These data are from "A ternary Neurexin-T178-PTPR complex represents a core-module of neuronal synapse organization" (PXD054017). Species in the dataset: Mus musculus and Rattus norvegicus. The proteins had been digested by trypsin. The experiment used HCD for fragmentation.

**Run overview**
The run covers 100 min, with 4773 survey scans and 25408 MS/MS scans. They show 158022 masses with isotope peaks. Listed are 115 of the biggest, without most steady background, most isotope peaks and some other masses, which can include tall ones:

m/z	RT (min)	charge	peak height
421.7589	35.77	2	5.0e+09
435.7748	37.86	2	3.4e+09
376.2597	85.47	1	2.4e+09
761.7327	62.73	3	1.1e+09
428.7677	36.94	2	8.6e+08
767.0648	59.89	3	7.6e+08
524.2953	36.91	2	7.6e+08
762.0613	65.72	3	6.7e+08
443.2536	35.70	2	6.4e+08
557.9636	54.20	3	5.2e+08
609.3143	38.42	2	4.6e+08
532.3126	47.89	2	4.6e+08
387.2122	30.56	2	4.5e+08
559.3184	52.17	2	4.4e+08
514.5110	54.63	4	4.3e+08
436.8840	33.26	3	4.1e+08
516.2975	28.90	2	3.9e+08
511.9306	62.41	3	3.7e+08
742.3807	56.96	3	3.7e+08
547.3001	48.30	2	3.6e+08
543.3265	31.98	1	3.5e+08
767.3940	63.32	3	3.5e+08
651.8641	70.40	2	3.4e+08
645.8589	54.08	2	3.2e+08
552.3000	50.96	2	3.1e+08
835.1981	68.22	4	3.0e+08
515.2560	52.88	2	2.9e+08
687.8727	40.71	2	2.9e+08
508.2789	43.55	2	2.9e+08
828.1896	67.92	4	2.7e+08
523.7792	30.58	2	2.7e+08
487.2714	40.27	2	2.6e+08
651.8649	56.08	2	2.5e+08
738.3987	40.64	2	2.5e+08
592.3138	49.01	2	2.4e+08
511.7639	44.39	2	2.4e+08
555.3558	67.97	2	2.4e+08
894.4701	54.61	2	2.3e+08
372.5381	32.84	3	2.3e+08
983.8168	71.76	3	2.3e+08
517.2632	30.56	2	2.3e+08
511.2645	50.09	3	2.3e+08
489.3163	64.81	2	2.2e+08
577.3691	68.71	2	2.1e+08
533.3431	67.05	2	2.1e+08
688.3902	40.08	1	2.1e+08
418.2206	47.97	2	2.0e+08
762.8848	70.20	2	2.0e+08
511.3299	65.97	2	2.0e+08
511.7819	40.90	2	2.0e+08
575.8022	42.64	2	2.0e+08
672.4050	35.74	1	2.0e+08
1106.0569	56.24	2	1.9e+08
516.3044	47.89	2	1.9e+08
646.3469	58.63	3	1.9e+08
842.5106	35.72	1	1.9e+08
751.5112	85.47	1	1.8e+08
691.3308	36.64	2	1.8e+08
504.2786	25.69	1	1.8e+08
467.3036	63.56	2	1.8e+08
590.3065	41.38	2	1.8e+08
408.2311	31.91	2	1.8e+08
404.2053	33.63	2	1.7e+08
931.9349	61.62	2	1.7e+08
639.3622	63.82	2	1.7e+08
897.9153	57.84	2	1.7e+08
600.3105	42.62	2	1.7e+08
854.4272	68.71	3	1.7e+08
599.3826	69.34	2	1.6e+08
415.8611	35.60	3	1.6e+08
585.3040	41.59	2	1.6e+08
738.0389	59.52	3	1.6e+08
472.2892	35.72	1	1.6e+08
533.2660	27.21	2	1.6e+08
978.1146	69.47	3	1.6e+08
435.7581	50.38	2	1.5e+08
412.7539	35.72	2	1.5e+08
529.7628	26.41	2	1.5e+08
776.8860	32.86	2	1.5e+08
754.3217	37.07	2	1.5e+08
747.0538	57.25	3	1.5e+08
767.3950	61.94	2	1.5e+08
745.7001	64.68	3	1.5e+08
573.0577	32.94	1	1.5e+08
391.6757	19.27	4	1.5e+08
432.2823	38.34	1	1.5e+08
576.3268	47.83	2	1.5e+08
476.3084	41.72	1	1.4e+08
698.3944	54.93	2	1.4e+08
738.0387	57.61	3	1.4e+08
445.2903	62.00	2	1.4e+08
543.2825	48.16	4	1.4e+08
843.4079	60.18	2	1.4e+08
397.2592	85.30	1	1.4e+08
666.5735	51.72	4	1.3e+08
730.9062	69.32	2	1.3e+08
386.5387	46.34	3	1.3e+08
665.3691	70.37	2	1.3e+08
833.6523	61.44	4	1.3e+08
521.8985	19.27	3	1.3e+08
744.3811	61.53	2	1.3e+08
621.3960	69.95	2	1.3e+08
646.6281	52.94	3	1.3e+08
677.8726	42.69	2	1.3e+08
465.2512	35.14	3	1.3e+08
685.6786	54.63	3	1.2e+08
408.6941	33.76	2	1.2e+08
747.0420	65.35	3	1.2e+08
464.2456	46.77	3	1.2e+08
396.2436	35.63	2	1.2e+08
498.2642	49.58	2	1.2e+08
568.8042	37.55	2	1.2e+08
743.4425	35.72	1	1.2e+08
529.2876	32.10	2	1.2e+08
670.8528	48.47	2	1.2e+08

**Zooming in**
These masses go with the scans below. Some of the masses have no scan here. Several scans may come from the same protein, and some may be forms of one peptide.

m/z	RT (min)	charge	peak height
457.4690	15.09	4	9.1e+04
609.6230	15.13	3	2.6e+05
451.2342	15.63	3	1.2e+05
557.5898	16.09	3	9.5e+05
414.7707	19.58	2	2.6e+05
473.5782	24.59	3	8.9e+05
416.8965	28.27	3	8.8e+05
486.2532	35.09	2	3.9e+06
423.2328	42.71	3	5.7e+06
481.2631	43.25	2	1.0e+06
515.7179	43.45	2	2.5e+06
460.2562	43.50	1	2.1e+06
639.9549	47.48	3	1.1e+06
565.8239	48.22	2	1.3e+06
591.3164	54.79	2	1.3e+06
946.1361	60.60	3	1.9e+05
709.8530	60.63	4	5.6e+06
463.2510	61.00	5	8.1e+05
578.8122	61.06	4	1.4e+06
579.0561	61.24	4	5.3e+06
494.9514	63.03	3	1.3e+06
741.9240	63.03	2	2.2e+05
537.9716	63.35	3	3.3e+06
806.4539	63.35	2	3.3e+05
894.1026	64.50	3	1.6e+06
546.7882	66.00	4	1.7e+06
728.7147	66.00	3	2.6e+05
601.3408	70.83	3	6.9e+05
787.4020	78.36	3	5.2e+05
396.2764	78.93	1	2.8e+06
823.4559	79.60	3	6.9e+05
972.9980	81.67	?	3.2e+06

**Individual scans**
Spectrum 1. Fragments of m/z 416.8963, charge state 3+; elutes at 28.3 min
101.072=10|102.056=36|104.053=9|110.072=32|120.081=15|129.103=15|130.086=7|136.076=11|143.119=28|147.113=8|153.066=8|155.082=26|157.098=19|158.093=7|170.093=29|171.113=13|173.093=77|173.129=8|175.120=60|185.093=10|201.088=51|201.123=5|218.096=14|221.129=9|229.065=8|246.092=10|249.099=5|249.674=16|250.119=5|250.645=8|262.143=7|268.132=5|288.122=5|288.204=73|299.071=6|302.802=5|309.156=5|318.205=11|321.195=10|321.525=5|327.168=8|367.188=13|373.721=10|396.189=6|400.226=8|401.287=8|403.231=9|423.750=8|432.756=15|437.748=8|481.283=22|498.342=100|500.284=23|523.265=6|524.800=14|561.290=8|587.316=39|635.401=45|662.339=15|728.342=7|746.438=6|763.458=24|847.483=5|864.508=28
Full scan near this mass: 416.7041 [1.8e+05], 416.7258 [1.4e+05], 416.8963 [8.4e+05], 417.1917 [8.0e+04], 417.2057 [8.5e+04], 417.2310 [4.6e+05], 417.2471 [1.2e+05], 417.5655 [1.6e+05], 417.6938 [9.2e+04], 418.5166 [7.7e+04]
Annotation:
| m/z | ion |
|---|---|
| 175.120 | y1 |
| 288.204 | y2 |
| 401.287 | y3 |
| 498.342 | y4 |
| 249.674 | y4^2 |
| 635.401 | y5 |
| 318.205 | y5^2 |
| 763.458 | y6 |
| 864.508 | y7 |
| 432.756 | y7^2 |
| 481.283 | y8^2 |
| 524.800 | y9^2 |
| 201.088 | b2 |
| 288.122 | b3 |
| 158.093 | y1-17 |
| 746.438 | y6-17 |
| 373.721 | y6-17^2 |
| 847.483 | y7-17 |
| 423.750 | y7-18^2 |
| 173.093 | a2 |
| 157.098 | internal SP-28 |
| 185.093 | internal SP |
| 309.156 | internal PTQ-18 |
| 327.168 | internal PTQ |
| 101.072 | imm Q |
| 102.056 | imm E |
| 110.072 | imm H |
Suggested sequence: AESPTQHPLLR [secure, 99%]
From: Transmembrane protein 132E (Tmem132e, Q6IEE6, Mus musculus)

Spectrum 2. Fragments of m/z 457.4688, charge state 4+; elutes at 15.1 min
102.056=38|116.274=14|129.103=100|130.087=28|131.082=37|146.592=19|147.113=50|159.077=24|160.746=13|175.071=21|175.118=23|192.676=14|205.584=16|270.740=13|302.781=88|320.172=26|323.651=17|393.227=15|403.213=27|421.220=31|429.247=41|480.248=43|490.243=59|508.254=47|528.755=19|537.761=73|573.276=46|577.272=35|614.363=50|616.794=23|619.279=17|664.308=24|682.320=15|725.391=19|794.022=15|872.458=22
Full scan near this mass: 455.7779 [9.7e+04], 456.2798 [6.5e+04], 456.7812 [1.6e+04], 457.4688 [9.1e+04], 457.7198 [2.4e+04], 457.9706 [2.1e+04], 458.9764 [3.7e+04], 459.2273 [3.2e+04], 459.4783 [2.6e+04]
Annotation:
| m/z | ion |
|---|---|
| 147.113 | y1 |
| 429.247 | y4 |
| 614.363 | y6 |
| 872.458 | y8 |
| 480.248 | y9^2 |
| 537.761 | y10^2 |
| 573.276 | y11^2 |
| 616.794 | y12^2 |
| 320.172 | b2 |
| 421.220 | b3 |
| 508.254 | b4 |
| 682.320 | b6 |
| 129.103 | y1-18 |
| 130.087 | y1-17 |
| 725.391 | y7-18 |
| 528.755 | y10-18^2 |
| 403.213 | b3-18 |
| 490.243 | b4-18 |
| 577.272 | b5-18 |
| 664.308 | b6-18 |
| 393.227 | a3 |
| 131.082 | internal SA-28 |
| 159.077 | internal SA |
| 175.071 | internal SS |
| 102.056 | imm E |
Suggested sequence: RYTSSSADSEEGKGPQK [secure, 99%]
From: Teneurin-4 (Tenm4, Q3UHK6, Mus musculus)

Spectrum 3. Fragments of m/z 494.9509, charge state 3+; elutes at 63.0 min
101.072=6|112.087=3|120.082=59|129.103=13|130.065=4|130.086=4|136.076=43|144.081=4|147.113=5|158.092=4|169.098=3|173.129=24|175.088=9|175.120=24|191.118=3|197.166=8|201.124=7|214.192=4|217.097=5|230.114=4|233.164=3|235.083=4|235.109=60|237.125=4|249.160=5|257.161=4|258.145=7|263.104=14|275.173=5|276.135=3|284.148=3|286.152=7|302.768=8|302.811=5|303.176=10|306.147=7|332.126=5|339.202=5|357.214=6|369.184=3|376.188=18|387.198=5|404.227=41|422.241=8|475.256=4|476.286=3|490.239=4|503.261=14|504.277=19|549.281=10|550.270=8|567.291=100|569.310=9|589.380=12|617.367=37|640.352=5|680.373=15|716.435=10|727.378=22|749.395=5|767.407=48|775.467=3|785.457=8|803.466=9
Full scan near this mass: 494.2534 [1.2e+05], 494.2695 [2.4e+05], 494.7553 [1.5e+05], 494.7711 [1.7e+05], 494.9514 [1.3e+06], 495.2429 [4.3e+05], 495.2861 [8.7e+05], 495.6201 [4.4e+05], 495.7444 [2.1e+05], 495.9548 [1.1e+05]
Annotation:
| m/z | ion |
|---|---|
| 175.120 | y1 |
| 303.176 | y2 |
| 404.227 | y3 |
| 567.291 | y4 |
| 284.148 | y4^2 |
| 680.373 | y5 |
| 767.407 | y6 |
| 357.214 | b3 |
| 617.367 | b5 |
| 716.435 | b6 |
| 803.466 | b7 |
| 158.092 | y1-17 |
| 286.152 | y2-17 |
| 387.198 | y3-17 |
| 549.281 | y4-18 |
| 749.395 | y6-18 |
| 339.202 | b3-18 |
| 785.457 | b7-18 |
| 214.192 | a2 |
| 173.129 | internal SI-28 |
| 201.124 | internal SI |
| 230.114 | internal TQ |
| 235.109 | internal DF-28 |
| 263.104 | internal DF |
| 376.188 | internal LDF |
| 475.256 | internal DFLV |
| 101.072 | imm Q |
| 112.087 | imm R-17 |
| 120.082 | imm F |
| 136.076 | imm Y |
Suggested sequence: KLDFLVSIYTQR [secure, 99%]
From: Potassium voltage-gated channel subfamily KQT member 2 (Kcnq2, O88943, Rattus norvegicus)

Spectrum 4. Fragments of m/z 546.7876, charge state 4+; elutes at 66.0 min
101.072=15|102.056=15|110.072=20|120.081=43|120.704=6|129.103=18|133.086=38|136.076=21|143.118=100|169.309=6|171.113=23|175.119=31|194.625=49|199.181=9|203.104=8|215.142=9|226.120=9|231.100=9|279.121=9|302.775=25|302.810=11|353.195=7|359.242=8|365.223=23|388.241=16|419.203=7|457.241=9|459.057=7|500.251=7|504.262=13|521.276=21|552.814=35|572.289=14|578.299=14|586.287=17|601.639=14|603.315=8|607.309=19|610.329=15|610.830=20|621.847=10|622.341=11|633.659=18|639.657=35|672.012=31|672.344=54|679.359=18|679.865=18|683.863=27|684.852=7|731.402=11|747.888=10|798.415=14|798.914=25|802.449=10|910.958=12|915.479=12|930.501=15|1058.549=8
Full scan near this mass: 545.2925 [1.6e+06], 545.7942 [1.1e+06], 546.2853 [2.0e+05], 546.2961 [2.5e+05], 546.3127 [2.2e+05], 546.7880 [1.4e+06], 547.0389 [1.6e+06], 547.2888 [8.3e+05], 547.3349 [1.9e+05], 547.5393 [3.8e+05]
Annotation:
| m/z | ion |
|---|---|
| 175.119 | y1 |
| 388.241 | y3 |
| 194.625 | y3^2 |
| 552.814 | y9^2 |
| 610.329 | y10^2 |
| 683.863 | y11^2 |
| 747.888 | y12^2 |
| 798.415 | y13^2 |
| 578.299 | y14^3 |
| 607.309 | y15^3 |
| 639.657 | y16^3 |
| 672.012 | y17^3 |
| 504.262 | y17^4 |
| 171.113 | b2 |
| 365.223 | b4 |
| 672.344 | b7-18 |
| 143.118 | a2 |
| 419.203 | internal PPSH |
| 101.072 | imm Q |
| 102.056 | imm E |
| 110.072 | imm H |
| 120.081 | imm F |
| 610.830 | y10^2 isotope |
| 798.914 | y13^2 isotope |
Suggested sequence: GLPPSHTQFDFVELLDGRR [secure, 99%]
From: Teneurin-4 (Tenm4, Q3UHK6, Mus musculus)

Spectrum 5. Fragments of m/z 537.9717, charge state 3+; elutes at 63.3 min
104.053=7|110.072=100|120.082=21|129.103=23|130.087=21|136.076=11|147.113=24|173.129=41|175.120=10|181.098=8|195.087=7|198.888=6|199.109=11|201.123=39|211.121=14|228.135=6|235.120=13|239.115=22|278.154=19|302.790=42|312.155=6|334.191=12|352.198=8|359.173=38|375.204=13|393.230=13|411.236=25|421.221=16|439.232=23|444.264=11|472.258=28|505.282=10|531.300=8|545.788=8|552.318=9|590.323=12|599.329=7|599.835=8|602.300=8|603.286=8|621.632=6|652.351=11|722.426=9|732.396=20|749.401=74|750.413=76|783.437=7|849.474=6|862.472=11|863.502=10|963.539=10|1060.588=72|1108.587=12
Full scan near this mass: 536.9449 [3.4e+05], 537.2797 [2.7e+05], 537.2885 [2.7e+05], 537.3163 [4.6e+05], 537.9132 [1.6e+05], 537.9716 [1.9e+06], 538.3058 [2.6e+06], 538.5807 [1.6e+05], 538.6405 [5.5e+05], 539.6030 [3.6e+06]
Annotation:
| m/z | ion |
|---|---|
| 147.113 | y1 |
| 278.154 | y2 |
| 505.282 | y4 |
| 652.351 | y5 |
| 749.401 | y6 |
| 375.204 | y6^2 |
| 963.539 | y8 |
| 1060.588 | y9 |
| 599.329 | y10^2 |
| 201.123 | b2 |
| 552.318 | b5 |
| 750.413 | b7 |
| 863.502 | b8 |
| 129.103 | y1-18 |
| 130.087 | y1-17 |
| 590.323 | y10-18^2 |
| 732.396 | b7-18 |
| 173.129 | a2 |
| 722.426 | a7 |
| 181.098 | internal PT-18 |
| 199.109 | internal PT |
| 211.121 | internal TH-28 |
| 228.135 | internal NL |
| 235.120 | internal HP |
| 239.115 | internal TH |
| 334.191 | internal LTH-18 |
| 352.198 | internal LTH |
| 359.173 | internal PFN |
| 439.232 | internal SLTH |
| 472.258 | internal IPFN |
| 104.053 | imm M |
| 110.072 | imm H |
| 120.082 | imm F |
| 599.835 | y10^2 isotope |
Suggested sequence: ISLTHPTIPFNLMK [secure, 99%]
From: Teneurin-4 (Tenm4, Q3UHK6, Mus musculus)

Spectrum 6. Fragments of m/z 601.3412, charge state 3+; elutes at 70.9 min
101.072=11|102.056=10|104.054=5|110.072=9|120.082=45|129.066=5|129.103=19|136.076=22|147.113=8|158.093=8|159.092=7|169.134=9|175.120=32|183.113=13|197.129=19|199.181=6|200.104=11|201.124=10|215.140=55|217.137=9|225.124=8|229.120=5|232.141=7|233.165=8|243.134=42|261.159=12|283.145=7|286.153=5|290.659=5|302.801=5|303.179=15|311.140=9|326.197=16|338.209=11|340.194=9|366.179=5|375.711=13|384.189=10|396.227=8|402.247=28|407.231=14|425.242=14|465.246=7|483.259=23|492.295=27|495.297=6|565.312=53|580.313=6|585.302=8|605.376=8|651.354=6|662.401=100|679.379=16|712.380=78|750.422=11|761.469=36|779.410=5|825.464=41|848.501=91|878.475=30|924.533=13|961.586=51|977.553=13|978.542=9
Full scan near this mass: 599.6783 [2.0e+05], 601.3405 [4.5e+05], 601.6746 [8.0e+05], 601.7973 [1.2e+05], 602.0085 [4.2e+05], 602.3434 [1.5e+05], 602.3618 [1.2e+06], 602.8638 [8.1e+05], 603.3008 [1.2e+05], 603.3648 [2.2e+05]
Annotation:
| m/z | ion |
|---|---|
| 175.120 | y1 |
| 232.141 | y2 |
| 303.179 | y3 |
| 402.247 | y4 |
| 565.312 | y5 |
| 712.380 | y6 |
| 825.464 | y7 |
| 924.533 | y8 |
| 197.129 | b2 |
| 483.259 | b5 |
| 580.313 | b6 |
| 679.379 | b7 |
| 750.422 | b8 |
| 878.475 | b9 |
| 977.553 | b10 |
| 158.093 | y1-17 |
| 286.153 | y3-17 |
| 465.246 | b5-18 |
| 169.134 | a2 |
| 384.189 | internal PASQ |
| 396.227 | internal QPVA |
| 495.297 | internal PVAQV |
| 101.072 | imm Q |
| 120.082 | imm F |
| 136.076 | imm Y |
Suggested sequence: VPASQPVAQVLFYVAGR [secure, 99%]
From: Transmembrane protein 132E (Tmem132e, Q6IEE6, Mus musculus)

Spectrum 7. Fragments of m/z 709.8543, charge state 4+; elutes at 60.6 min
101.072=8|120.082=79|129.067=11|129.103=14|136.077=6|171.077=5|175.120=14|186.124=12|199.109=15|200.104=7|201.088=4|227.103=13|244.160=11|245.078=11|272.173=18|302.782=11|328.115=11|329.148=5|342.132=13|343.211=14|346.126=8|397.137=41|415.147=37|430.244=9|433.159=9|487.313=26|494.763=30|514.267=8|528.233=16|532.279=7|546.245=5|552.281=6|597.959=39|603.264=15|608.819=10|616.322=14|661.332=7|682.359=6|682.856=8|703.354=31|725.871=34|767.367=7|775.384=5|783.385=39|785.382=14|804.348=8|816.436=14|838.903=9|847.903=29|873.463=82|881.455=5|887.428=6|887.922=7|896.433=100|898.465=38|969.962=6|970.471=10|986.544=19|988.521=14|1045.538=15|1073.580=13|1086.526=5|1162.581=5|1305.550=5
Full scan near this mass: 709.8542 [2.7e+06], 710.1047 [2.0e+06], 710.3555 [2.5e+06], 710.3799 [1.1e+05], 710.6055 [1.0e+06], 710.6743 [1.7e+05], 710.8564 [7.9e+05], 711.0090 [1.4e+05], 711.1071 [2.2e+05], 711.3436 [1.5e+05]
Annotation:
| m/z | ion |
|---|---|
| 175.120 | y1 |
| 487.313 | y4 |
| 244.160 | y4^2 |
| 988.521 | y9 |
| 494.763 | y9^2 |
| 552.281 | y10^2 |
| 608.819 | y11^2 |
| 682.359 | y12^2 |
| 725.871 | y13^2 |
| 783.385 | y14^2 |
| 847.903 | y15^2 |
| 896.433 | y16^2 |
| 597.959 | y16^3 |
| 969.962 | y17^2 |
| 129.067 | b2 |
| 200.104 | b3 |
| 329.148 | b4 |
| 514.267 | b6 |
| 785.382 | b9 |
| 898.465 | b10 |
| 1045.538 | b11 |
| 1086.526 | y10-17 |
| 838.903 | y15-18^2 |
| 887.428 | y16-18^2 |
| 887.922 | y16-17^2 |
| 767.367 | b9-18 |
| 101.072 | a2 |
| 186.124 | internal GK |
| 199.109 | internal PE-28 |
| 201.088 | internal AE |
| 227.103 | internal PE |
| 245.078 | internal ED |
| 342.132 | internal PED |
| 532.279 | internal PSSLF |
| 120.082 | imm F |
| 682.856 | y12^2 isotope |
| 970.471 | y17^2 isotope |
Suggested sequence: GAAEGKPSSLFPEDSFIDSGEIDVGRR [secure, 99%]
From: Teneurin-4 (Tenm4, Q3UHK6, Mus musculus)

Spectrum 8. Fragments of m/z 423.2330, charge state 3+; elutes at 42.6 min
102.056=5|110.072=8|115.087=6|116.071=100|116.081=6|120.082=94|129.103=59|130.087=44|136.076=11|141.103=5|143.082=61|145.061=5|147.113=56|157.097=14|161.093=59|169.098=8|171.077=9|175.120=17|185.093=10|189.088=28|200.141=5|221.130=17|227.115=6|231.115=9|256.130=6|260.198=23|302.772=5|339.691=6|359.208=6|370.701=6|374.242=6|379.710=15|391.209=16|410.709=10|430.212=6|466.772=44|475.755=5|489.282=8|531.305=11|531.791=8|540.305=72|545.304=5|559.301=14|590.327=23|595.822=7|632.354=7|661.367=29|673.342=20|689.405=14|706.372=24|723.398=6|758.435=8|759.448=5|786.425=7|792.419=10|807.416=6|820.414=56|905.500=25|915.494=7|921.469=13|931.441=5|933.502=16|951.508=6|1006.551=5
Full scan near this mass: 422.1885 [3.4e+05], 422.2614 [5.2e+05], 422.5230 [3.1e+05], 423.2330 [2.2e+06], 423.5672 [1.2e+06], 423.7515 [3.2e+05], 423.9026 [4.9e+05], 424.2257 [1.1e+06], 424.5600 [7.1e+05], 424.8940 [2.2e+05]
Annotation:
| m/z | ion |
|---|---|
| 147.113 | y1 |
| 260.198 | y2 |
| 374.242 | y3 |
| 689.405 | y6 |
| 466.772 | y8^2 |
| 540.305 | y9^2 |
| 189.088 | b2 |
| 129.103 | y1-18 |
| 130.087 | y1-17 |
| 531.305 | y9-18^2 |
| 531.791 | y9-17^2 |
| 171.077 | b2-18 |
| 161.093 | a2 |
| 391.209 | internal FSR |
| 430.212 | internal PAFN |
| 120.082 | imm F |
Suggested sequence: STFSRPAFNLK [secure, 99%]
From: Teneurin-4 (Tenm4, Q3UHK6, Mus musculus)

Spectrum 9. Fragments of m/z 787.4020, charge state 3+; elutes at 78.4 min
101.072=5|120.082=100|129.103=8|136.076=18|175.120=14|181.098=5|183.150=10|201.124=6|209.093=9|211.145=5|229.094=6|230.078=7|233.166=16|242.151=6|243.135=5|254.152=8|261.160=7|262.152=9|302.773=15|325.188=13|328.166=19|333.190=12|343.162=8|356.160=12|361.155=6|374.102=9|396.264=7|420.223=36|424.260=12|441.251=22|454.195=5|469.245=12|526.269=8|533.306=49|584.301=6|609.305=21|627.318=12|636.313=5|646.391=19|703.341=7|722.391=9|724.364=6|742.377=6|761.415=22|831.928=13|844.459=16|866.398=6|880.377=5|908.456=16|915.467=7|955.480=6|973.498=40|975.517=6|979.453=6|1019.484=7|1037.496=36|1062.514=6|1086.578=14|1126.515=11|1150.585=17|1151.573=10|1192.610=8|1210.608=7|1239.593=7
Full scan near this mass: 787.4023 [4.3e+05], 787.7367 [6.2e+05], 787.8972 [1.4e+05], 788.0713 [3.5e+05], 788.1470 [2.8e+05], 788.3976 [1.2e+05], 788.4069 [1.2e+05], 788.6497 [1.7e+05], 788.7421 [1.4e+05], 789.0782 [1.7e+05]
Annotation:
| m/z | ion |
|---|---|
| 175.120 | y1 |
| 262.152 | y2 |
| 333.190 | y3 |
| 420.223 | y4 |
| 533.306 | y5 |
| 646.391 | y6 |
| 761.415 | y7 |
| 908.456 | y8 |
| 1037.496 | y9 |
| 1150.585 | y10 |
| 209.093 | b2 |
| 356.160 | b3 |
| 469.245 | b4 |
| 526.269 | b5 |
| 627.318 | b6 |
| 1210.608 | b11 |
| 844.459 | y8-64 |
| 973.498 | y9-64 |
| 1019.484 | y9-18 |
| 1086.578 | y10-64 |
| 609.305 | b6-18 |
| 722.391 | b7-18 |
| 1192.610 | b11-18 |
| 181.098 | a2 |
| 328.166 | a3 |
| 441.251 | a4 |
| 201.124 | internal LS |
| 230.078 | internal DN |
| 233.166 | internal FL-28 |
| 242.151 | internal LQ |
| 243.135 | internal IE |
| 261.160 | internal FL |
| 343.162 | internal DNL |
| 101.072 | imm Q |
| 120.082 | imm F |
Suggested sequence: (pyro)-QPFLGTLQDNLIEM(ox)DILSASR [secure, 99%]
From: Teneurin-4 (Tenm4, Q3UHK6, Mus musculus)

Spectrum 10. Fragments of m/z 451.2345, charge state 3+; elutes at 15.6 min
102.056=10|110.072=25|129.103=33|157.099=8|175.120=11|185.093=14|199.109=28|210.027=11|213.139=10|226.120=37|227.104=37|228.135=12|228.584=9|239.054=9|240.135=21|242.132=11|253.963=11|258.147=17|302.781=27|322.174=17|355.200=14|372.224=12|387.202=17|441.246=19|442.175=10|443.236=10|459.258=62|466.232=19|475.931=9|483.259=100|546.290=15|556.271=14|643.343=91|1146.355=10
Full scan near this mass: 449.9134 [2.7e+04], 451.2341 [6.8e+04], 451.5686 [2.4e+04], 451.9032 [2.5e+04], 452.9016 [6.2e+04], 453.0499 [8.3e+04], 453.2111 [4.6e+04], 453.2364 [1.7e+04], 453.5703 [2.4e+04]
Annotation:
| m/z | ion |
|---|---|
| 459.258 | y4 |
| 546.290 | y5 |
| 643.343 | y6 |
| 322.174 | y6^2 |
| 258.147 | b2 |
| 355.200 | b3 |
| 483.259 | b4 |
| 242.132 | b4^2 |
| 129.103 | y1-18 |
| 441.246 | y4-18 |
| 240.135 | b2-18 |
| 466.232 | b4-17 |
| 157.099 | internal PS-28 |
| 185.093 | internal PS |
| 199.109 | internal EP-28 |
| 226.120 | internal PQ |
| 227.104 | internal EP |
| 102.056 | imm E |
Suggested sequence: KEPQPEPSPSQK [secure, 99%]
From: Potassium voltage-gated channel subfamily KQT member 2 (Kcnq2, O88943, Rattus norvegicus)

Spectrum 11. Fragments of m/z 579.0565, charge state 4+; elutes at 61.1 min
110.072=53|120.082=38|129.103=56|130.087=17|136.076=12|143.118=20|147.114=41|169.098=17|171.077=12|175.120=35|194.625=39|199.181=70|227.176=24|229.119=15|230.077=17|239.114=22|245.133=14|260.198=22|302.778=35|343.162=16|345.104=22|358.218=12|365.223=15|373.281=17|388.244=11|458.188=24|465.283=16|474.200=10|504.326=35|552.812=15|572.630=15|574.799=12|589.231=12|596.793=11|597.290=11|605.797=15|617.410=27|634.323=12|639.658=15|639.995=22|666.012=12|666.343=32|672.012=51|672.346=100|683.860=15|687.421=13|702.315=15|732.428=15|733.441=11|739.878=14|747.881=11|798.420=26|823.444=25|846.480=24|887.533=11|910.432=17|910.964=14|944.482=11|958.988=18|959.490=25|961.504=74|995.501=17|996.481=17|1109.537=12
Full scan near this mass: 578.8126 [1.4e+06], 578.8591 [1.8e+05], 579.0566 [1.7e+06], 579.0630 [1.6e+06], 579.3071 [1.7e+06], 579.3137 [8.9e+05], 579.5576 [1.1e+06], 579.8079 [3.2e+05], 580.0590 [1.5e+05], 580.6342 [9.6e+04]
Annotation:
| m/z | ion |
|---|---|
| 175.120 | y1 |
| 388.244 | y3 |
| 194.625 | y3^2 |
| 130.087 | y3^3 |
| 365.223 | y6^2 |
| 552.812 | y9^2 |
| 683.860 | y11^2 |
| 747.881 | y12^2 |
| 798.420 | y13^2 |
| 958.988 | y16^2 |
| 639.658 | y16^3 |
| 672.012 | y17^3 |
| 169.098 | b2-17 |
| 110.072 | imm H |
| 120.082 | imm F |
| 639.995 | y16^3 isotope |
| 672.346 | y17^3 isotope |
| 959.490 | y16^2 isotope |
Suggested sequence: KGLPPSHTQFDFVELLDGRR via the M+1 peak [outside chance, 35%] / KGLPPSHTQ(deam)FDFVELLDGRR [outside chance, 10%]
A deamidated peptide is hard to tell from a heavier isotope of the unmodified one.
From: Teneurin-4 (Tenm4, Q3UHK6, Mus musculus), if the peptide is right

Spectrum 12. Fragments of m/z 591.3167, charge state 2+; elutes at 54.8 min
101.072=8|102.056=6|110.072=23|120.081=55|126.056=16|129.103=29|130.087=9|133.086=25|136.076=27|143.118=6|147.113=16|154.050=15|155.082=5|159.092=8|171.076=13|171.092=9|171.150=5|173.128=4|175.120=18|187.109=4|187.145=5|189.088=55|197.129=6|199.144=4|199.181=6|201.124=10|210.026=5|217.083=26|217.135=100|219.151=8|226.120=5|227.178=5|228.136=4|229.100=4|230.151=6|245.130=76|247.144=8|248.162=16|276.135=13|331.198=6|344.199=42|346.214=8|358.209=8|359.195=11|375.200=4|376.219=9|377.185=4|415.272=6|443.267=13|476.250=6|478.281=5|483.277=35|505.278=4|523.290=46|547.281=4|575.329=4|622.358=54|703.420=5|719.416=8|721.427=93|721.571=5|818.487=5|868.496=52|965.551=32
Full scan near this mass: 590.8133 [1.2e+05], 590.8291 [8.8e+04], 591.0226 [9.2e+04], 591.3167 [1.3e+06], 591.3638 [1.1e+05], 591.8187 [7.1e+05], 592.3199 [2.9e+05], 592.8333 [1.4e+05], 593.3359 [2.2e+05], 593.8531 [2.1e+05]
Annotation:
| m/z | ion |
|---|---|
| 147.113 | y1 |
| 248.162 | y2 |
| 376.219 | y3 |
| 523.290 | y4 |
| 622.358 | y5 |
| 721.427 | y6 |
| 868.496 | y7 |
| 965.551 | y8 |
| 483.277 | y8^2 |
| 217.083 | b2 |
| 129.103 | y1-18 |
| 130.087 | y1-17 |
| 230.151 | y2-18 |
| 358.209 | y3-18 |
| 359.195 | y3-17 |
| 505.278 | y4-18 |
| 703.420 | y6-18 |
| 189.088 | a2 |
| 171.150 | internal VV-28 |
| 199.144 | internal VV |
| 217.135 | internal PF-28 |
| 219.151 | internal FV-28 |
| 245.130 | internal PF |
| 247.144 | internal FV |
| 276.135 | internal FQ |
| 344.199 | internal PFV |
| 346.214 | internal FVV |
| 377.185 | internal FQT |
| 443.267 | internal PFVV |
| 476.250 | internal VFQT |
| 101.072 | imm Q |
| 102.056 | imm E |
| 120.081 | imm F |
Suggested sequence: SEPFVVFQTK [secure, 99%]
From: Transmembrane protein 132E (Tmem132e, Q6IEE6, Mus musculus)

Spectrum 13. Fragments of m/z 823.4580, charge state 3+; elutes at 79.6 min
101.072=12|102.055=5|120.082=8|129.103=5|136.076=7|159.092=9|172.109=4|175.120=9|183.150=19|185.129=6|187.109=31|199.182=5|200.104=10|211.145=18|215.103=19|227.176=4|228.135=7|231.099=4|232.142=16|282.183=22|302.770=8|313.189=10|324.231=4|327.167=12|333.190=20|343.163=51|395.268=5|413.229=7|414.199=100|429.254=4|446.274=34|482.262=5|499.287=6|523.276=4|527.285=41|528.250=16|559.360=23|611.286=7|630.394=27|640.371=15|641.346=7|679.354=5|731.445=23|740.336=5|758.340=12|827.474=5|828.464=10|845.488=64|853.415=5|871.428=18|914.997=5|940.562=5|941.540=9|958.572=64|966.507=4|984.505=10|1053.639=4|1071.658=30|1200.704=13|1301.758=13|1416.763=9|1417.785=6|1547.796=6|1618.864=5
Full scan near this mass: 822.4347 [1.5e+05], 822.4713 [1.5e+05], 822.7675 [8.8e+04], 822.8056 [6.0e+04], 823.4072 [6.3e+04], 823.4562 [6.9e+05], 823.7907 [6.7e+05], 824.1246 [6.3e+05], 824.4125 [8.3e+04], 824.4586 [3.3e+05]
Annotation:
| m/z | ion |
|---|---|
| 175.120 | y1 |
| 232.142 | y2 |
| 333.190 | y3 |
| 446.274 | y4 |
| 559.360 | y5 |
| 630.394 | y6 |
| 731.445 | y7 |
| 845.488 | y8 |
| 958.572 | y9 |
| 1071.658 | y10 |
| 1200.704 | y11 |
| 1301.758 | y12 |
| 1416.763 | y13 |
| 1547.796 | y14 |
| 1618.864 | y15 |
| 914.997 | y17^2 |
| 215.103 | b2 |
| 343.163 | b3 |
| 414.199 | b4 |
| 527.285 | b5 |
| 640.371 | b6 |
| 827.474 | y8-18 |
| 828.464 | y8-17 |
| 940.562 | y9-18 |
| 941.540 | y9-17 |
| 1053.639 | y10-18 |
| 187.109 | a2 |
| 499.287 | a5 |
| 172.109 | internal QA-28 |
| 183.150 | internal LP-28 |
| 185.129 | internal AI |
| 199.182 | internal IL-28 |
| 200.104 | internal QA |
| 211.145 | internal LP |
| 227.176 | internal IL |
| 228.135 | internal VQ |
| 231.099 | internal TE |
| 282.183 | internal PLA |
| 313.189 | internal QAI |
| 324.231 | internal ILP |
| 395.268 | internal AILP |
| 528.250 | internal PLAMD |
| 101.072 | imm Q |
| 102.055 | imm E |
Suggested sequence: DVQAILPLAMDTEIINTAILTGR [secure, 99%]
From: Transmembrane protein 132E (Tmem132e, Q6IEE6, Mus musculus)

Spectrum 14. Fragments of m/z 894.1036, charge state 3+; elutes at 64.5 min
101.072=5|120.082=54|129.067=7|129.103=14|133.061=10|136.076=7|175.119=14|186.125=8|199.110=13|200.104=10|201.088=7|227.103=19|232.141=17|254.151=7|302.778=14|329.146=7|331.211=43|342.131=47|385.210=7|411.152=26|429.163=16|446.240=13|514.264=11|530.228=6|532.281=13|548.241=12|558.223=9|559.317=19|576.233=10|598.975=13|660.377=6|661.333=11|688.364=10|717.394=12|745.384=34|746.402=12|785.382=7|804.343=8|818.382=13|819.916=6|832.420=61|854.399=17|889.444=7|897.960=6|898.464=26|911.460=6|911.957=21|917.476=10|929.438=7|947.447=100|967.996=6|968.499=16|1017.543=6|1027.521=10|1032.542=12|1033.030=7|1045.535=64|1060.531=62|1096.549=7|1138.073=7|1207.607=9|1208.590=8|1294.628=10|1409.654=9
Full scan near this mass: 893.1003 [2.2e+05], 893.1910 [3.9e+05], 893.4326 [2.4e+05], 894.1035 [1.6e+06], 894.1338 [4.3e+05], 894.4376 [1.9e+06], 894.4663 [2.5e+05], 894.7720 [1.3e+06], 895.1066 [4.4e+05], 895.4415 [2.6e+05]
Relative to scan 7, the neutral mass is about 156.10 Da lighter. Shared peaks include scan 7's b2, b3, b4, b6, b9, b10, b11 and y1. Moved by the same mass, divided by the ion's charge: scan 7's y4 to 331.211 (y3 here), y9 to 832.420 (y8 here), y16^2 to 818.382 (y15^2 here).
Annotation:
| m/z | ion |
|---|---|
| 175.119 | y1 |
| 232.141 | y2 |
| 331.211 | y3 |
| 446.240 | y4 |
| 559.317 | y5 |
| 688.364 | y6 |
| 745.384 | y7 |
| 832.420 | y8 |
| 947.447 | y9 |
| 1060.531 | y10 |
| 1207.607 | y11 |
| 1294.628 | y12 |
| 1409.654 | y13 |
| 818.382 | y15^2 |
| 129.067 | b2 |
| 200.104 | b3 |
| 329.146 | b4 |
| 514.264 | b6 |
| 785.382 | b9 |
| 898.464 | b10 |
| 1045.535 | b11 |
| 929.438 | y9-18 |
| 1027.521 | b11-18 |
| 101.072 | a2 |
| 1017.543 | a11 |
| 186.125 | internal GK |
| 199.110 | internal PE-28 |
| 201.088 | internal AE |
| 227.103 | internal PE |
| 342.131 | internal PED |
| 385.210 | internal PSSL |
| 429.163 | internal PEDS |
| 532.281 | internal PSSLF |
| 576.233 | internal PEDSF |
| 120.082 | imm F |
Suggested sequence: GAAEGKPSSLFPEDSFIDSGEIDVGR [secure, 99%]
From: Teneurin-4 (Tenm4, Q3UHK6, Mus musculus)

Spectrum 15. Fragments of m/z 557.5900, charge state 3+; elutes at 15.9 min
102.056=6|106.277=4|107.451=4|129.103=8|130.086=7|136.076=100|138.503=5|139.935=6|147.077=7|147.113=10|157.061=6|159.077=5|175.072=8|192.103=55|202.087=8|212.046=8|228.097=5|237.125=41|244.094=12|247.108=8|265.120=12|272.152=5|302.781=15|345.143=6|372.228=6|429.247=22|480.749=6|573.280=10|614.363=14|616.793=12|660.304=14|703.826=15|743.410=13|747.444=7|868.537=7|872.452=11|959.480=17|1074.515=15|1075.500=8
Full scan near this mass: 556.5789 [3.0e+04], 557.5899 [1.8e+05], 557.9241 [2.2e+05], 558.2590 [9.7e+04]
Compared with scan 2, this peptide measures about 156.10 Da lighter. Recurring here: scan 2's y1, y4, y6, y8, y11^2 and y12^2. Moved by the same mass: that scan's b3 to 265.120 (b2 here).
Annotation:
| m/z | ion |
|---|---|
| 147.113 | y1 |
| 372.228 | y3 |
| 429.247 | y4 |
| 614.363 | y6 |
| 743.410 | y7 |
| 872.452 | y8 |
| 959.480 | y9 |
| 1074.515 | y10 |
| 573.280 | y11^2 |
| 616.793 | y12^2 |
| 660.304 | y13^2 |
| 703.826 | y14^2 |
| 265.120 | b2 |
| 129.103 | y1-18 |
| 130.086 | y1-17 |
| 247.108 | b2-18 |
| 237.125 | a2 |
| 147.077 | internal SS-28 |
| 157.061 | internal SS-18 |
| 159.077 | internal SA |
| 175.072 | internal SS |
| 102.056 | imm E |
| 136.076 | imm Y |
Suggested sequence: YTSSSADSEEGKGPQK [secure, 99%]
From: Teneurin-4 (Tenm4, Q3UHK6, Mus musculus)

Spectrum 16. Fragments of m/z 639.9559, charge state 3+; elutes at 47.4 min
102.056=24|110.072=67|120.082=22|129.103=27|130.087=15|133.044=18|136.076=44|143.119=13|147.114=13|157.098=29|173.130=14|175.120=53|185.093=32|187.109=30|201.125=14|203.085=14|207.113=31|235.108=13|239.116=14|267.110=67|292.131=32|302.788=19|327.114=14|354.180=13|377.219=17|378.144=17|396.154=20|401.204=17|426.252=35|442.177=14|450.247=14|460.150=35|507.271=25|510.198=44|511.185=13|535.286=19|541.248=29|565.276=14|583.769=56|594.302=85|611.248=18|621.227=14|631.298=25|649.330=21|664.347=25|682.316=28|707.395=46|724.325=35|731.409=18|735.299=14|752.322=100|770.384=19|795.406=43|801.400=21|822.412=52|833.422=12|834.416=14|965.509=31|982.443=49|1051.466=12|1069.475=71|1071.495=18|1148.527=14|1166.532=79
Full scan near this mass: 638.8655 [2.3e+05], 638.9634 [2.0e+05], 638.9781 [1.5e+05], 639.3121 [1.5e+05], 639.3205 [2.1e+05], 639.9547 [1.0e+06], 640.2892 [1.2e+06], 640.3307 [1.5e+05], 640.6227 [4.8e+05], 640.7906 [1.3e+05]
Annotation:
| m/z | ion |
|---|---|
| 175.120 | y1 |
| 507.271 | y4 |
| 594.302 | y5 |
| 707.395 | y6 |
| 822.412 | y7 |
| 982.443 | y8 |
| 1069.475 | y9 |
| 1166.532 | y10 |
| 583.769 | y10^2 |
| 267.110 | b2 |
| 396.154 | b3 |
| 510.198 | b4 |
| 752.322 | b6 |
| 1051.466 | y9-18 |
| 1148.527 | y10-18 |
| 631.298 | y11-18^2 |
| 378.144 | b3-18 |
| 621.227 | b5-18 |
| 735.299 | b6-17 |
| 239.116 | a2 |
| 724.325 | a6 |
| 157.098 | internal PS-28 |
| 173.130 | internal LS-28 |
| 185.093 | internal PS |
| 201.125 | internal LS |
| 460.150 | internal PSC(cam)D |
| 102.056 | imm E |
| 110.072 | imm H |
| 120.082 | imm F |
| 133.044 | imm C(cam) |
Suggested sequence: HEENEIPSC(cam)DLSNFAR [secure, 99%]
From: Teneurin-4 (Tenm4, Q3UHK6, Mus musculus)

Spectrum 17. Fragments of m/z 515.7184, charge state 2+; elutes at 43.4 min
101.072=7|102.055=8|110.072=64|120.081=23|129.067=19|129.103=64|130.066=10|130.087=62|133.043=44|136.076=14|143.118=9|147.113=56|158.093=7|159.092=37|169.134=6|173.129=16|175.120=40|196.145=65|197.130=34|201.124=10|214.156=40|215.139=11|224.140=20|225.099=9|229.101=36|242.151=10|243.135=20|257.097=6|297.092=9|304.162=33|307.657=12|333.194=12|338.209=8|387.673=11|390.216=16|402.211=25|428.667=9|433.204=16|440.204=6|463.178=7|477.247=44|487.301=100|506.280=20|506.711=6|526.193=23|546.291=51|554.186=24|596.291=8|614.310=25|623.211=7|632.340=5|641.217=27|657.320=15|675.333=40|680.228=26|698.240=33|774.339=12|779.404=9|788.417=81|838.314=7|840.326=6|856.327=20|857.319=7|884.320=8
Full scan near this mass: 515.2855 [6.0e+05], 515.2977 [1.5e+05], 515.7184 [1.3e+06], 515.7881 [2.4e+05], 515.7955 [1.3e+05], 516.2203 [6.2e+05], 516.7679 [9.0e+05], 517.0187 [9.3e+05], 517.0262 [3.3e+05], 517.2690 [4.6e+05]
Annotation:
| m/z | ion |
|---|---|
| 147.113 | y1 |
| 333.194 | y2 |
| 390.216 | y3 |
| 477.247 | y4 |
| 614.310 | y5 |
| 307.657 | y5^2 |
| 774.339 | y6 |
| 387.673 | y6^2 |
| 257.097 | b2 |
| 554.186 | b4 |
| 641.217 | b5 |
| 698.240 | b6 |
| 884.320 | b7 |
| 129.103 | y1-18 |
| 130.087 | y1-17 |
| 596.291 | y5-18 |
| 623.211 | b5-18 |
| 680.228 | b6-18 |
| 229.101 | a2 |
| 526.193 | a4 |
| 856.327 | a7 |
| 506.711 | p-18^2 |
| 110.072 | imm H |
| 133.043 | imm C(cam) |
| 159.092 | imm W |
Suggested sequence: C(pyrocam)LC(cam)HSGWK [favoured, 75%]
From: Teneurin-4 (Tenm4, Q3UHK6, Mus musculus), if the peptide is right

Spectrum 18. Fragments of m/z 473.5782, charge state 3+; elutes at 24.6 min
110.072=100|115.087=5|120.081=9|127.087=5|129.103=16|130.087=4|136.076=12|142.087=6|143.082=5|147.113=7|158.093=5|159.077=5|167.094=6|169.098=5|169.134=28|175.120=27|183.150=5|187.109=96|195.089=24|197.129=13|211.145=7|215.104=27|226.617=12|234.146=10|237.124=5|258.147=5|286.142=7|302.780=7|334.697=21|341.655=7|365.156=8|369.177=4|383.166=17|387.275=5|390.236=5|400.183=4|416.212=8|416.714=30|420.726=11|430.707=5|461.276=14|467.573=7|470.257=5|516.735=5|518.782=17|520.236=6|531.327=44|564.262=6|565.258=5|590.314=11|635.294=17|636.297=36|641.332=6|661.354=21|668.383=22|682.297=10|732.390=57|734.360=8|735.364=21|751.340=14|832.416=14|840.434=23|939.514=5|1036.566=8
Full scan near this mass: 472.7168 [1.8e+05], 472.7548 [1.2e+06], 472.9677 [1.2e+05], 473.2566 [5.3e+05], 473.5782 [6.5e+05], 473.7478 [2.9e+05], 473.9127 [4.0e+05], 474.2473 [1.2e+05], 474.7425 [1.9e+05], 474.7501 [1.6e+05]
Annotation:
| m/z | ion |
|---|---|
| 175.120 | y1 |
| 387.275 | y3 |
| 531.327 | y5 |
| 668.383 | y6 |
| 334.697 | y6^2 |
| 840.434 | y8 |
| 420.726 | y8^2 |
| 939.514 | y9 |
| 470.257 | y9^2 |
| 1036.566 | y10 |
| 518.782 | y10^2 |
| 641.332 | y13^2 |
| 195.089 | b2 |
| 383.166 | b4 |
| 751.340 | b8 |
| 516.735 | b11^2 |
| 158.093 | y1-17 |
| 365.156 | b4-18 |
| 564.262 | b12-18^2 |
| 167.094 | a2 |
| 467.573 | p-18^3 |
| 258.147 | internal GSL |
| 369.177 | internal PVGD |
| 110.072 | imm H |
Suggested sequence: HGTSPVGDHGSLVR [secure, 99%]
From: Potassium voltage-gated channel subfamily KQT member 2 (Kcnq2, O88943, Rattus norvegicus)
Probable co-eluting peptide: DVAAEAGVSK (2+), giving y1 147.113, b2 215.104, y2 234.146, b3 286.142, y4 390.236, y5 461.276, y6 590.314, y7 661.354, y8 732.390

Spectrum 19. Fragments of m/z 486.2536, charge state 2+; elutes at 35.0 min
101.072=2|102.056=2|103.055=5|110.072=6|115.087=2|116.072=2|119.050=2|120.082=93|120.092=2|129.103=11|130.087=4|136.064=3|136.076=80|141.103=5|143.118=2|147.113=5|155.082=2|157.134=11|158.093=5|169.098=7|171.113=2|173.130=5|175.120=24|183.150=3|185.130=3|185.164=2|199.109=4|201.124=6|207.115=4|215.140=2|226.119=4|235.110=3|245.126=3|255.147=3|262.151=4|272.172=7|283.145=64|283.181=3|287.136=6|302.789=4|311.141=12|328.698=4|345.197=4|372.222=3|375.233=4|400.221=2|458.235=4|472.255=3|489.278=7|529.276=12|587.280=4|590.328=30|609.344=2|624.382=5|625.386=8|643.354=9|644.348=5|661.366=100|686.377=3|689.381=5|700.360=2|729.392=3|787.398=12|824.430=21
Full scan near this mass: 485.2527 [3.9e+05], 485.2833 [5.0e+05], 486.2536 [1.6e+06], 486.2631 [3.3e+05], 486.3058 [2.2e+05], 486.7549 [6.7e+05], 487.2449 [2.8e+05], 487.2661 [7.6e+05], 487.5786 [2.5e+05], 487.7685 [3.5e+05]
Annotation:
| m/z | ion |
|---|---|
| 175.120 | y1 |
| 262.151 | y2 |
| 375.233 | y3 |
| 489.278 | y4 |
| 590.328 | y5 |
| 661.366 | y6 |
| 824.430 | y7 |
| 311.141 | b2 |
| 158.093 | y1-17 |
| 245.126 | y2-17 |
| 472.255 | y4-17 |
| 643.354 | y6-18 |
| 283.145 | a2 |
| 173.130 | internal LS-28 |
| 201.124 | internal LS |
| 207.115 | internal YA-28 |
| 235.110 | internal YA |
| 287.136 | internal ATN |
| 400.221 | internal ATNL |
| 120.082 | imm F |
| 136.076 | imm Y |
Suggested sequence: FYATNLSR [secure, 99%]
From: Potassium voltage-gated channel subfamily KQT member 2 (Kcnq2, O88943, Rattus norvegicus)

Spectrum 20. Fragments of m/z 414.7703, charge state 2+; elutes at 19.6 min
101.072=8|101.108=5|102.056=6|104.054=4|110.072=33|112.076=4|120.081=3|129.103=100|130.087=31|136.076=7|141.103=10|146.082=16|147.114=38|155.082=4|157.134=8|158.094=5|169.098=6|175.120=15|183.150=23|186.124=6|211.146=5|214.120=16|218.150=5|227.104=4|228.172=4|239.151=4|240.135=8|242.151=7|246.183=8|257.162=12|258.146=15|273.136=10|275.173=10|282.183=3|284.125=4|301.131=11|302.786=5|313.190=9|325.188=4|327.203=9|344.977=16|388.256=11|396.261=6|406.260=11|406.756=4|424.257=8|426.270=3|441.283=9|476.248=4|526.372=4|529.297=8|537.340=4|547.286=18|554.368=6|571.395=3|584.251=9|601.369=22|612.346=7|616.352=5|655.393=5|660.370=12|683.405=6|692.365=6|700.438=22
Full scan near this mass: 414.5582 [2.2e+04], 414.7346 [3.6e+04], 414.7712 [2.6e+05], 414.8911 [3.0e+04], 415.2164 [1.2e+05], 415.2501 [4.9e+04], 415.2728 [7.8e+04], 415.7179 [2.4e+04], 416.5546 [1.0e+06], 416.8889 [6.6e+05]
Annotation:
| m/z | ion |
|---|---|
| 147.114 | y1 |
| 275.173 | y2 |
| 388.256 | y3 |
| 601.369 | y5 |
| 700.438 | y6 |
| 228.172 | b2 |
| 441.283 | b4 |
| 554.368 | b5 |
| 129.103 | y1-18 |
| 130.087 | y1-17 |
| 257.162 | y2-18 |
| 258.146 | y2-17 |
| 683.405 | y6-17 |
| 211.146 | b2-17 |
| 325.188 | b3-17 |
| 424.257 | b4-17 |
| 537.340 | b5-17 |
| 101.108 | a1 |
| 526.372 | a5 |
| 406.260 | p-17^2 |
| 313.190 | internal VNV |
| 327.203 | internal NVL |
| 426.270 | internal VNVL |
| 101.072 | imm Q |
Suggested sequence: KVNVLQK [secure, 99%]
From: ELKS/Rab6-interacting/CAST family member 1 (Erc1, Q99MI1, Mus musculus)

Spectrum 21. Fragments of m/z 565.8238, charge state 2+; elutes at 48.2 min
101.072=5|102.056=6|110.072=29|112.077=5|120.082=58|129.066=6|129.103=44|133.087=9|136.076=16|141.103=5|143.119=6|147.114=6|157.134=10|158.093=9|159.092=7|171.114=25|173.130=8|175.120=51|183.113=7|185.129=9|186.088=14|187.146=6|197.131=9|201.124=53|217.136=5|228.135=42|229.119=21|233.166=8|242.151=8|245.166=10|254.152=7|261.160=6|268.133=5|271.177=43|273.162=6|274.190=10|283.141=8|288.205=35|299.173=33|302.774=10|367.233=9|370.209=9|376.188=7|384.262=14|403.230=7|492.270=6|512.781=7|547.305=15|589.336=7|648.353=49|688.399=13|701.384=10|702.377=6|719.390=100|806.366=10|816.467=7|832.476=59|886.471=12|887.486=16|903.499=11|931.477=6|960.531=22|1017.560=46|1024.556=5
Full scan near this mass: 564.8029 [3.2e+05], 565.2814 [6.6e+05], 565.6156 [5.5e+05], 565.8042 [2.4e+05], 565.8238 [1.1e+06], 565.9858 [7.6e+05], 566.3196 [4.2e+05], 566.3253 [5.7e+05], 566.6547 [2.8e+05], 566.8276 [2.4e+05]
Annotation:
| m/z | ion |
|---|---|
| 175.120 | y1 |
| 274.190 | y2 |
| 547.305 | y4 |
| 648.353 | y5 |
| 719.390 | y6 |
| 832.476 | y7 |
| 960.531 | y9 |
| 1017.560 | y10 |
| 171.114 | b2 |
| 228.135 | b3 |
| 299.173 | b4 |
| 158.093 | y1-17 |
| 701.384 | y6-18 |
| 143.119 | a2 |
| 271.177 | a4 |
| 101.072 | internal GA-28 |
| 129.066 | internal GA |
| 157.134 | internal AL-28 |
| 185.129 | internal AL |
| 186.088 | internal GGA |
| 242.151 | internal GAL |
Suggested sequence: LGGALATC(cam)LVR [secure, 99%]
From: Transmembrane protein 132E (Tmem132e, Q6IEE6, Mus musculus)
Probable co-eluting peptide: KLWLMHAQVATIER (3+), giving y5 589.336, y6 688.399, y7 816.467, y9 1024.556

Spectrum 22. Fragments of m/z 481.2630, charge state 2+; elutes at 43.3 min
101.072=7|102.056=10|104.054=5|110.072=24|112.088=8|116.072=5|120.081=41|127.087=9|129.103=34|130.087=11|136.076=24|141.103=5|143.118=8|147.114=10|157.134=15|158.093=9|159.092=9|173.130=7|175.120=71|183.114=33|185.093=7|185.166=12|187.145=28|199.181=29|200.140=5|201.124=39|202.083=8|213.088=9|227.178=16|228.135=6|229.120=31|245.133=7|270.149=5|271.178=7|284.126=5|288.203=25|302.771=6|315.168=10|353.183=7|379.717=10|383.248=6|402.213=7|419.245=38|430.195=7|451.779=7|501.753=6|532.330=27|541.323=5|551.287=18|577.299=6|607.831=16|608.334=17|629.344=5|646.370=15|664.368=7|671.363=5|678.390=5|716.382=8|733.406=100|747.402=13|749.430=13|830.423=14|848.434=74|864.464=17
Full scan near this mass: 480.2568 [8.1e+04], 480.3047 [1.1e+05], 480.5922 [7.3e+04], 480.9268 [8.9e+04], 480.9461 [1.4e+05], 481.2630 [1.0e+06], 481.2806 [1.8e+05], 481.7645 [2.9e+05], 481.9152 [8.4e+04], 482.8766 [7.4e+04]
Annotation:
| m/z | ion |
|---|---|
| 175.120 | y1 |
| 288.203 | y2 |
| 419.245 | y3 |
| 532.330 | y4 |
| 646.370 | y5 |
| 733.406 | y6 |
| 848.434 | y7 |
| 229.120 | b2 |
| 430.195 | b4 |
| 158.093 | y1-17 |
| 271.178 | y2-17 |
| 629.344 | y5-17 |
| 716.382 | y6-17 |
| 830.423 | y7-18 |
| 201.124 | a2 |
| 200.140 | internal NL-28 |
| 202.083 | internal SN |
| 228.135 | internal NL |
| 245.133 | internal LM |
| 315.168 | internal SNL |
| 104.054 | imm M |
| 112.088 | imm R-17 |
Suggested sequence: LDSNLMIR [secure, 99%]
From: Transmembrane protein 132E (Tmem132e, Q6IEE6, Mus musculus)

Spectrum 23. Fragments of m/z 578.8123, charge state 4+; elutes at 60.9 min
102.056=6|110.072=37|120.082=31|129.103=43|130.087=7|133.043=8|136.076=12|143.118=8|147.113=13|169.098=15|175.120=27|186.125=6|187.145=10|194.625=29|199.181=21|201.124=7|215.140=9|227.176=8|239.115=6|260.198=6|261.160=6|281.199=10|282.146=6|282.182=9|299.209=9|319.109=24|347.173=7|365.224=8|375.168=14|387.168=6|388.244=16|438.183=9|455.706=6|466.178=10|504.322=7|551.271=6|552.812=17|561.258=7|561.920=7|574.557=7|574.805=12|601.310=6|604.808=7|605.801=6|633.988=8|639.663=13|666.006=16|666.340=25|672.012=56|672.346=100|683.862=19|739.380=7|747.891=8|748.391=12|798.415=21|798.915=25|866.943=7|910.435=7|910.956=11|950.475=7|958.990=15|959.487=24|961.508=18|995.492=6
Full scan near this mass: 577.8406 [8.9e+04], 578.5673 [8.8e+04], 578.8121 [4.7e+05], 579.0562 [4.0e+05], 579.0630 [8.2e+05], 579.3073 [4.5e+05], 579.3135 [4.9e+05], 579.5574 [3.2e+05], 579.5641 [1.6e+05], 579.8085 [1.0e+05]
Against scan 4, this peptide measures about 128.10 Da heavier. The peaks in common include scan 4's y3, y3^2, y9^2, y11^2, y12^2, y13^2, y16^3 and y17^3. Moved by the same mass: that scan's b2 to 299.209 (b3 here).
Annotation:
| m/z | ion |
|---|---|
| 175.120 | y1 |
| 388.244 | y3 |
| 194.625 | y3^2 |
| 130.087 | y3^3 |
| 365.224 | y6^2 |
| 552.812 | y9^2 |
| 683.862 | y11^2 |
| 747.891 | y12^2 |
| 798.415 | y13^2 |
| 866.943 | y14^2 |
| 958.990 | y16^2 |
| 639.663 | y16^3 |
| 672.012 | y17^3 |
| 186.125 | b2 |
| 299.209 | b3 |
| 604.808 | b11^2 |
| 739.380 | y12-17^2 |
| 950.475 | y16-17^2 |
| 169.098 | b2-17 |
| 281.199 | b3-18 |
| 282.182 | b3-17 |
| 574.557 | p-17^4 |
| 199.181 | internal LL-28 |
| 227.176 | internal LL |
| 239.115 | internal HT |
| 282.146 | internal PPS |
| 102.056 | imm E |
| 110.072 | imm H |
| 120.082 | imm F |
| 574.805 | p-17^4 isotope |
| 672.346 | y17^3 isotope |
| 748.391 | y12^2 isotope |
| 798.915 | y13^2 isotope |
| 959.487 | y16^2 isotope |
Suggested sequence: KGLPPSHTQFDFVELLDGRR [secure, 99%]
From: Teneurin-4 (Tenm4, Q3UHK6, Mus musculus)

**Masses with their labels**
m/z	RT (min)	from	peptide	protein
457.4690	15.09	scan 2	RYTSSSADSEEGKGPQK	Tenm4
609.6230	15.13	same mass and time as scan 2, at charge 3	RYTSSSADSEEGKGPQK	Tenm4
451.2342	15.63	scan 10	KEPQPEPSPSQK	Kcnq2
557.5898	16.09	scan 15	YTSSSADSEEGKGPQK	Tenm4
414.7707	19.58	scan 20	KVNVLQK	Erc1
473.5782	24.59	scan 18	HGTSPVGDHGSLVR	Kcnq2
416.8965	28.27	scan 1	AESPTQHPLLR	Tmem132e
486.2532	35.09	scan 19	FYATNLSR	Kcnq2
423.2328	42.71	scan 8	STFSRPAFNLK	Tenm4
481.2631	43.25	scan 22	LDSNLMIR	Tmem132e
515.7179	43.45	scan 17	C(pyrocam)LC(cam)HSGWK (uncertain)	Tenm4, if the peptide is right
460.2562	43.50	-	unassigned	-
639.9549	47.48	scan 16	HEENEIPSC(cam)DLSNFAR	Tenm4
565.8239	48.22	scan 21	LGGALATC(cam)LVR	Tmem132e
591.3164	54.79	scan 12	SEPFVVFQTK	Tmem132e
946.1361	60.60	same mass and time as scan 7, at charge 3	GAAEGKPSSLFPEDSFIDSGEIDVGRR	Tenm4
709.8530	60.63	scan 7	GAAEGKPSSLFPEDSFIDSGEIDVGRR	Tenm4
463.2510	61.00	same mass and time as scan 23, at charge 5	KGLPPSHTQFDFVELLDGRR	Tenm4
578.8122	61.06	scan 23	KGLPPSHTQFDFVELLDGRR	Tenm4
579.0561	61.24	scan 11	KGLPPSHTQFDFVELLDGRR via the M+1 peak (only a guess)	Tenm4, if the peptide is right
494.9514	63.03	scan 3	KLDFLVSIYTQR	Kcnq2
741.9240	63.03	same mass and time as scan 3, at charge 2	KLDFLVSIYTQR	Kcnq2
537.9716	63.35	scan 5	ISLTHPTIPFNLMK	Tenm4
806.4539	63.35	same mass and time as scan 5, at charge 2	ISLTHPTIPFNLMK	Tenm4
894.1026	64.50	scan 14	GAAEGKPSSLFPEDSFIDSGEIDVGR	Tenm4
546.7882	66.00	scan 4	GLPPSHTQFDFVELLDGRR	Tenm4
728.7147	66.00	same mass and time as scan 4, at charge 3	GLPPSHTQFDFVELLDGRR	Tenm4
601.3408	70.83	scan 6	VPASQPVAQVLFYVAGR	Tmem132e
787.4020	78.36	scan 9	(pyro)-QPFLGTLQDNLIEM(ox)DILSASR	Tenm4
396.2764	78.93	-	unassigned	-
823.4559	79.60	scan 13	DVQAILPLAMDTEIINTAILTGR	Tmem132e
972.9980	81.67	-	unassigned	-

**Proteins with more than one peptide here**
- Scans 1, 6, 12, 13, 21 and 22: 6 peptides of Transmembrane protein 132E (Tmem132e, Q6IEE6, Mus musculus). These scans cover residues 76-85, 135-151, 182-192, 262-272, 292-299 and 439-461 of its 1074 residues.
- Scans 2, 4, 5, 7, 8, 9, 14, 15, 16 and 23: 10 peptides of Teneurin-4 (Tenm4, Q3UHK6, Mus musculus). These scans cover residues 21-37, 255-275, 321-331, 417-443, 484-503, 1005-1020 and 1079-1092 of its 2771 residues. Scans 11 and 17 may belong here too.
- Scans 3, 10, 18 and 19: 4 peptides of Potassium voltage-gated channel subfamily KQT member 2 (Kcnq2, O88943, Rattus norvegicus). These scans cover residues 346-353, 407-418, 619-630 and 708-721 of its 852 residues.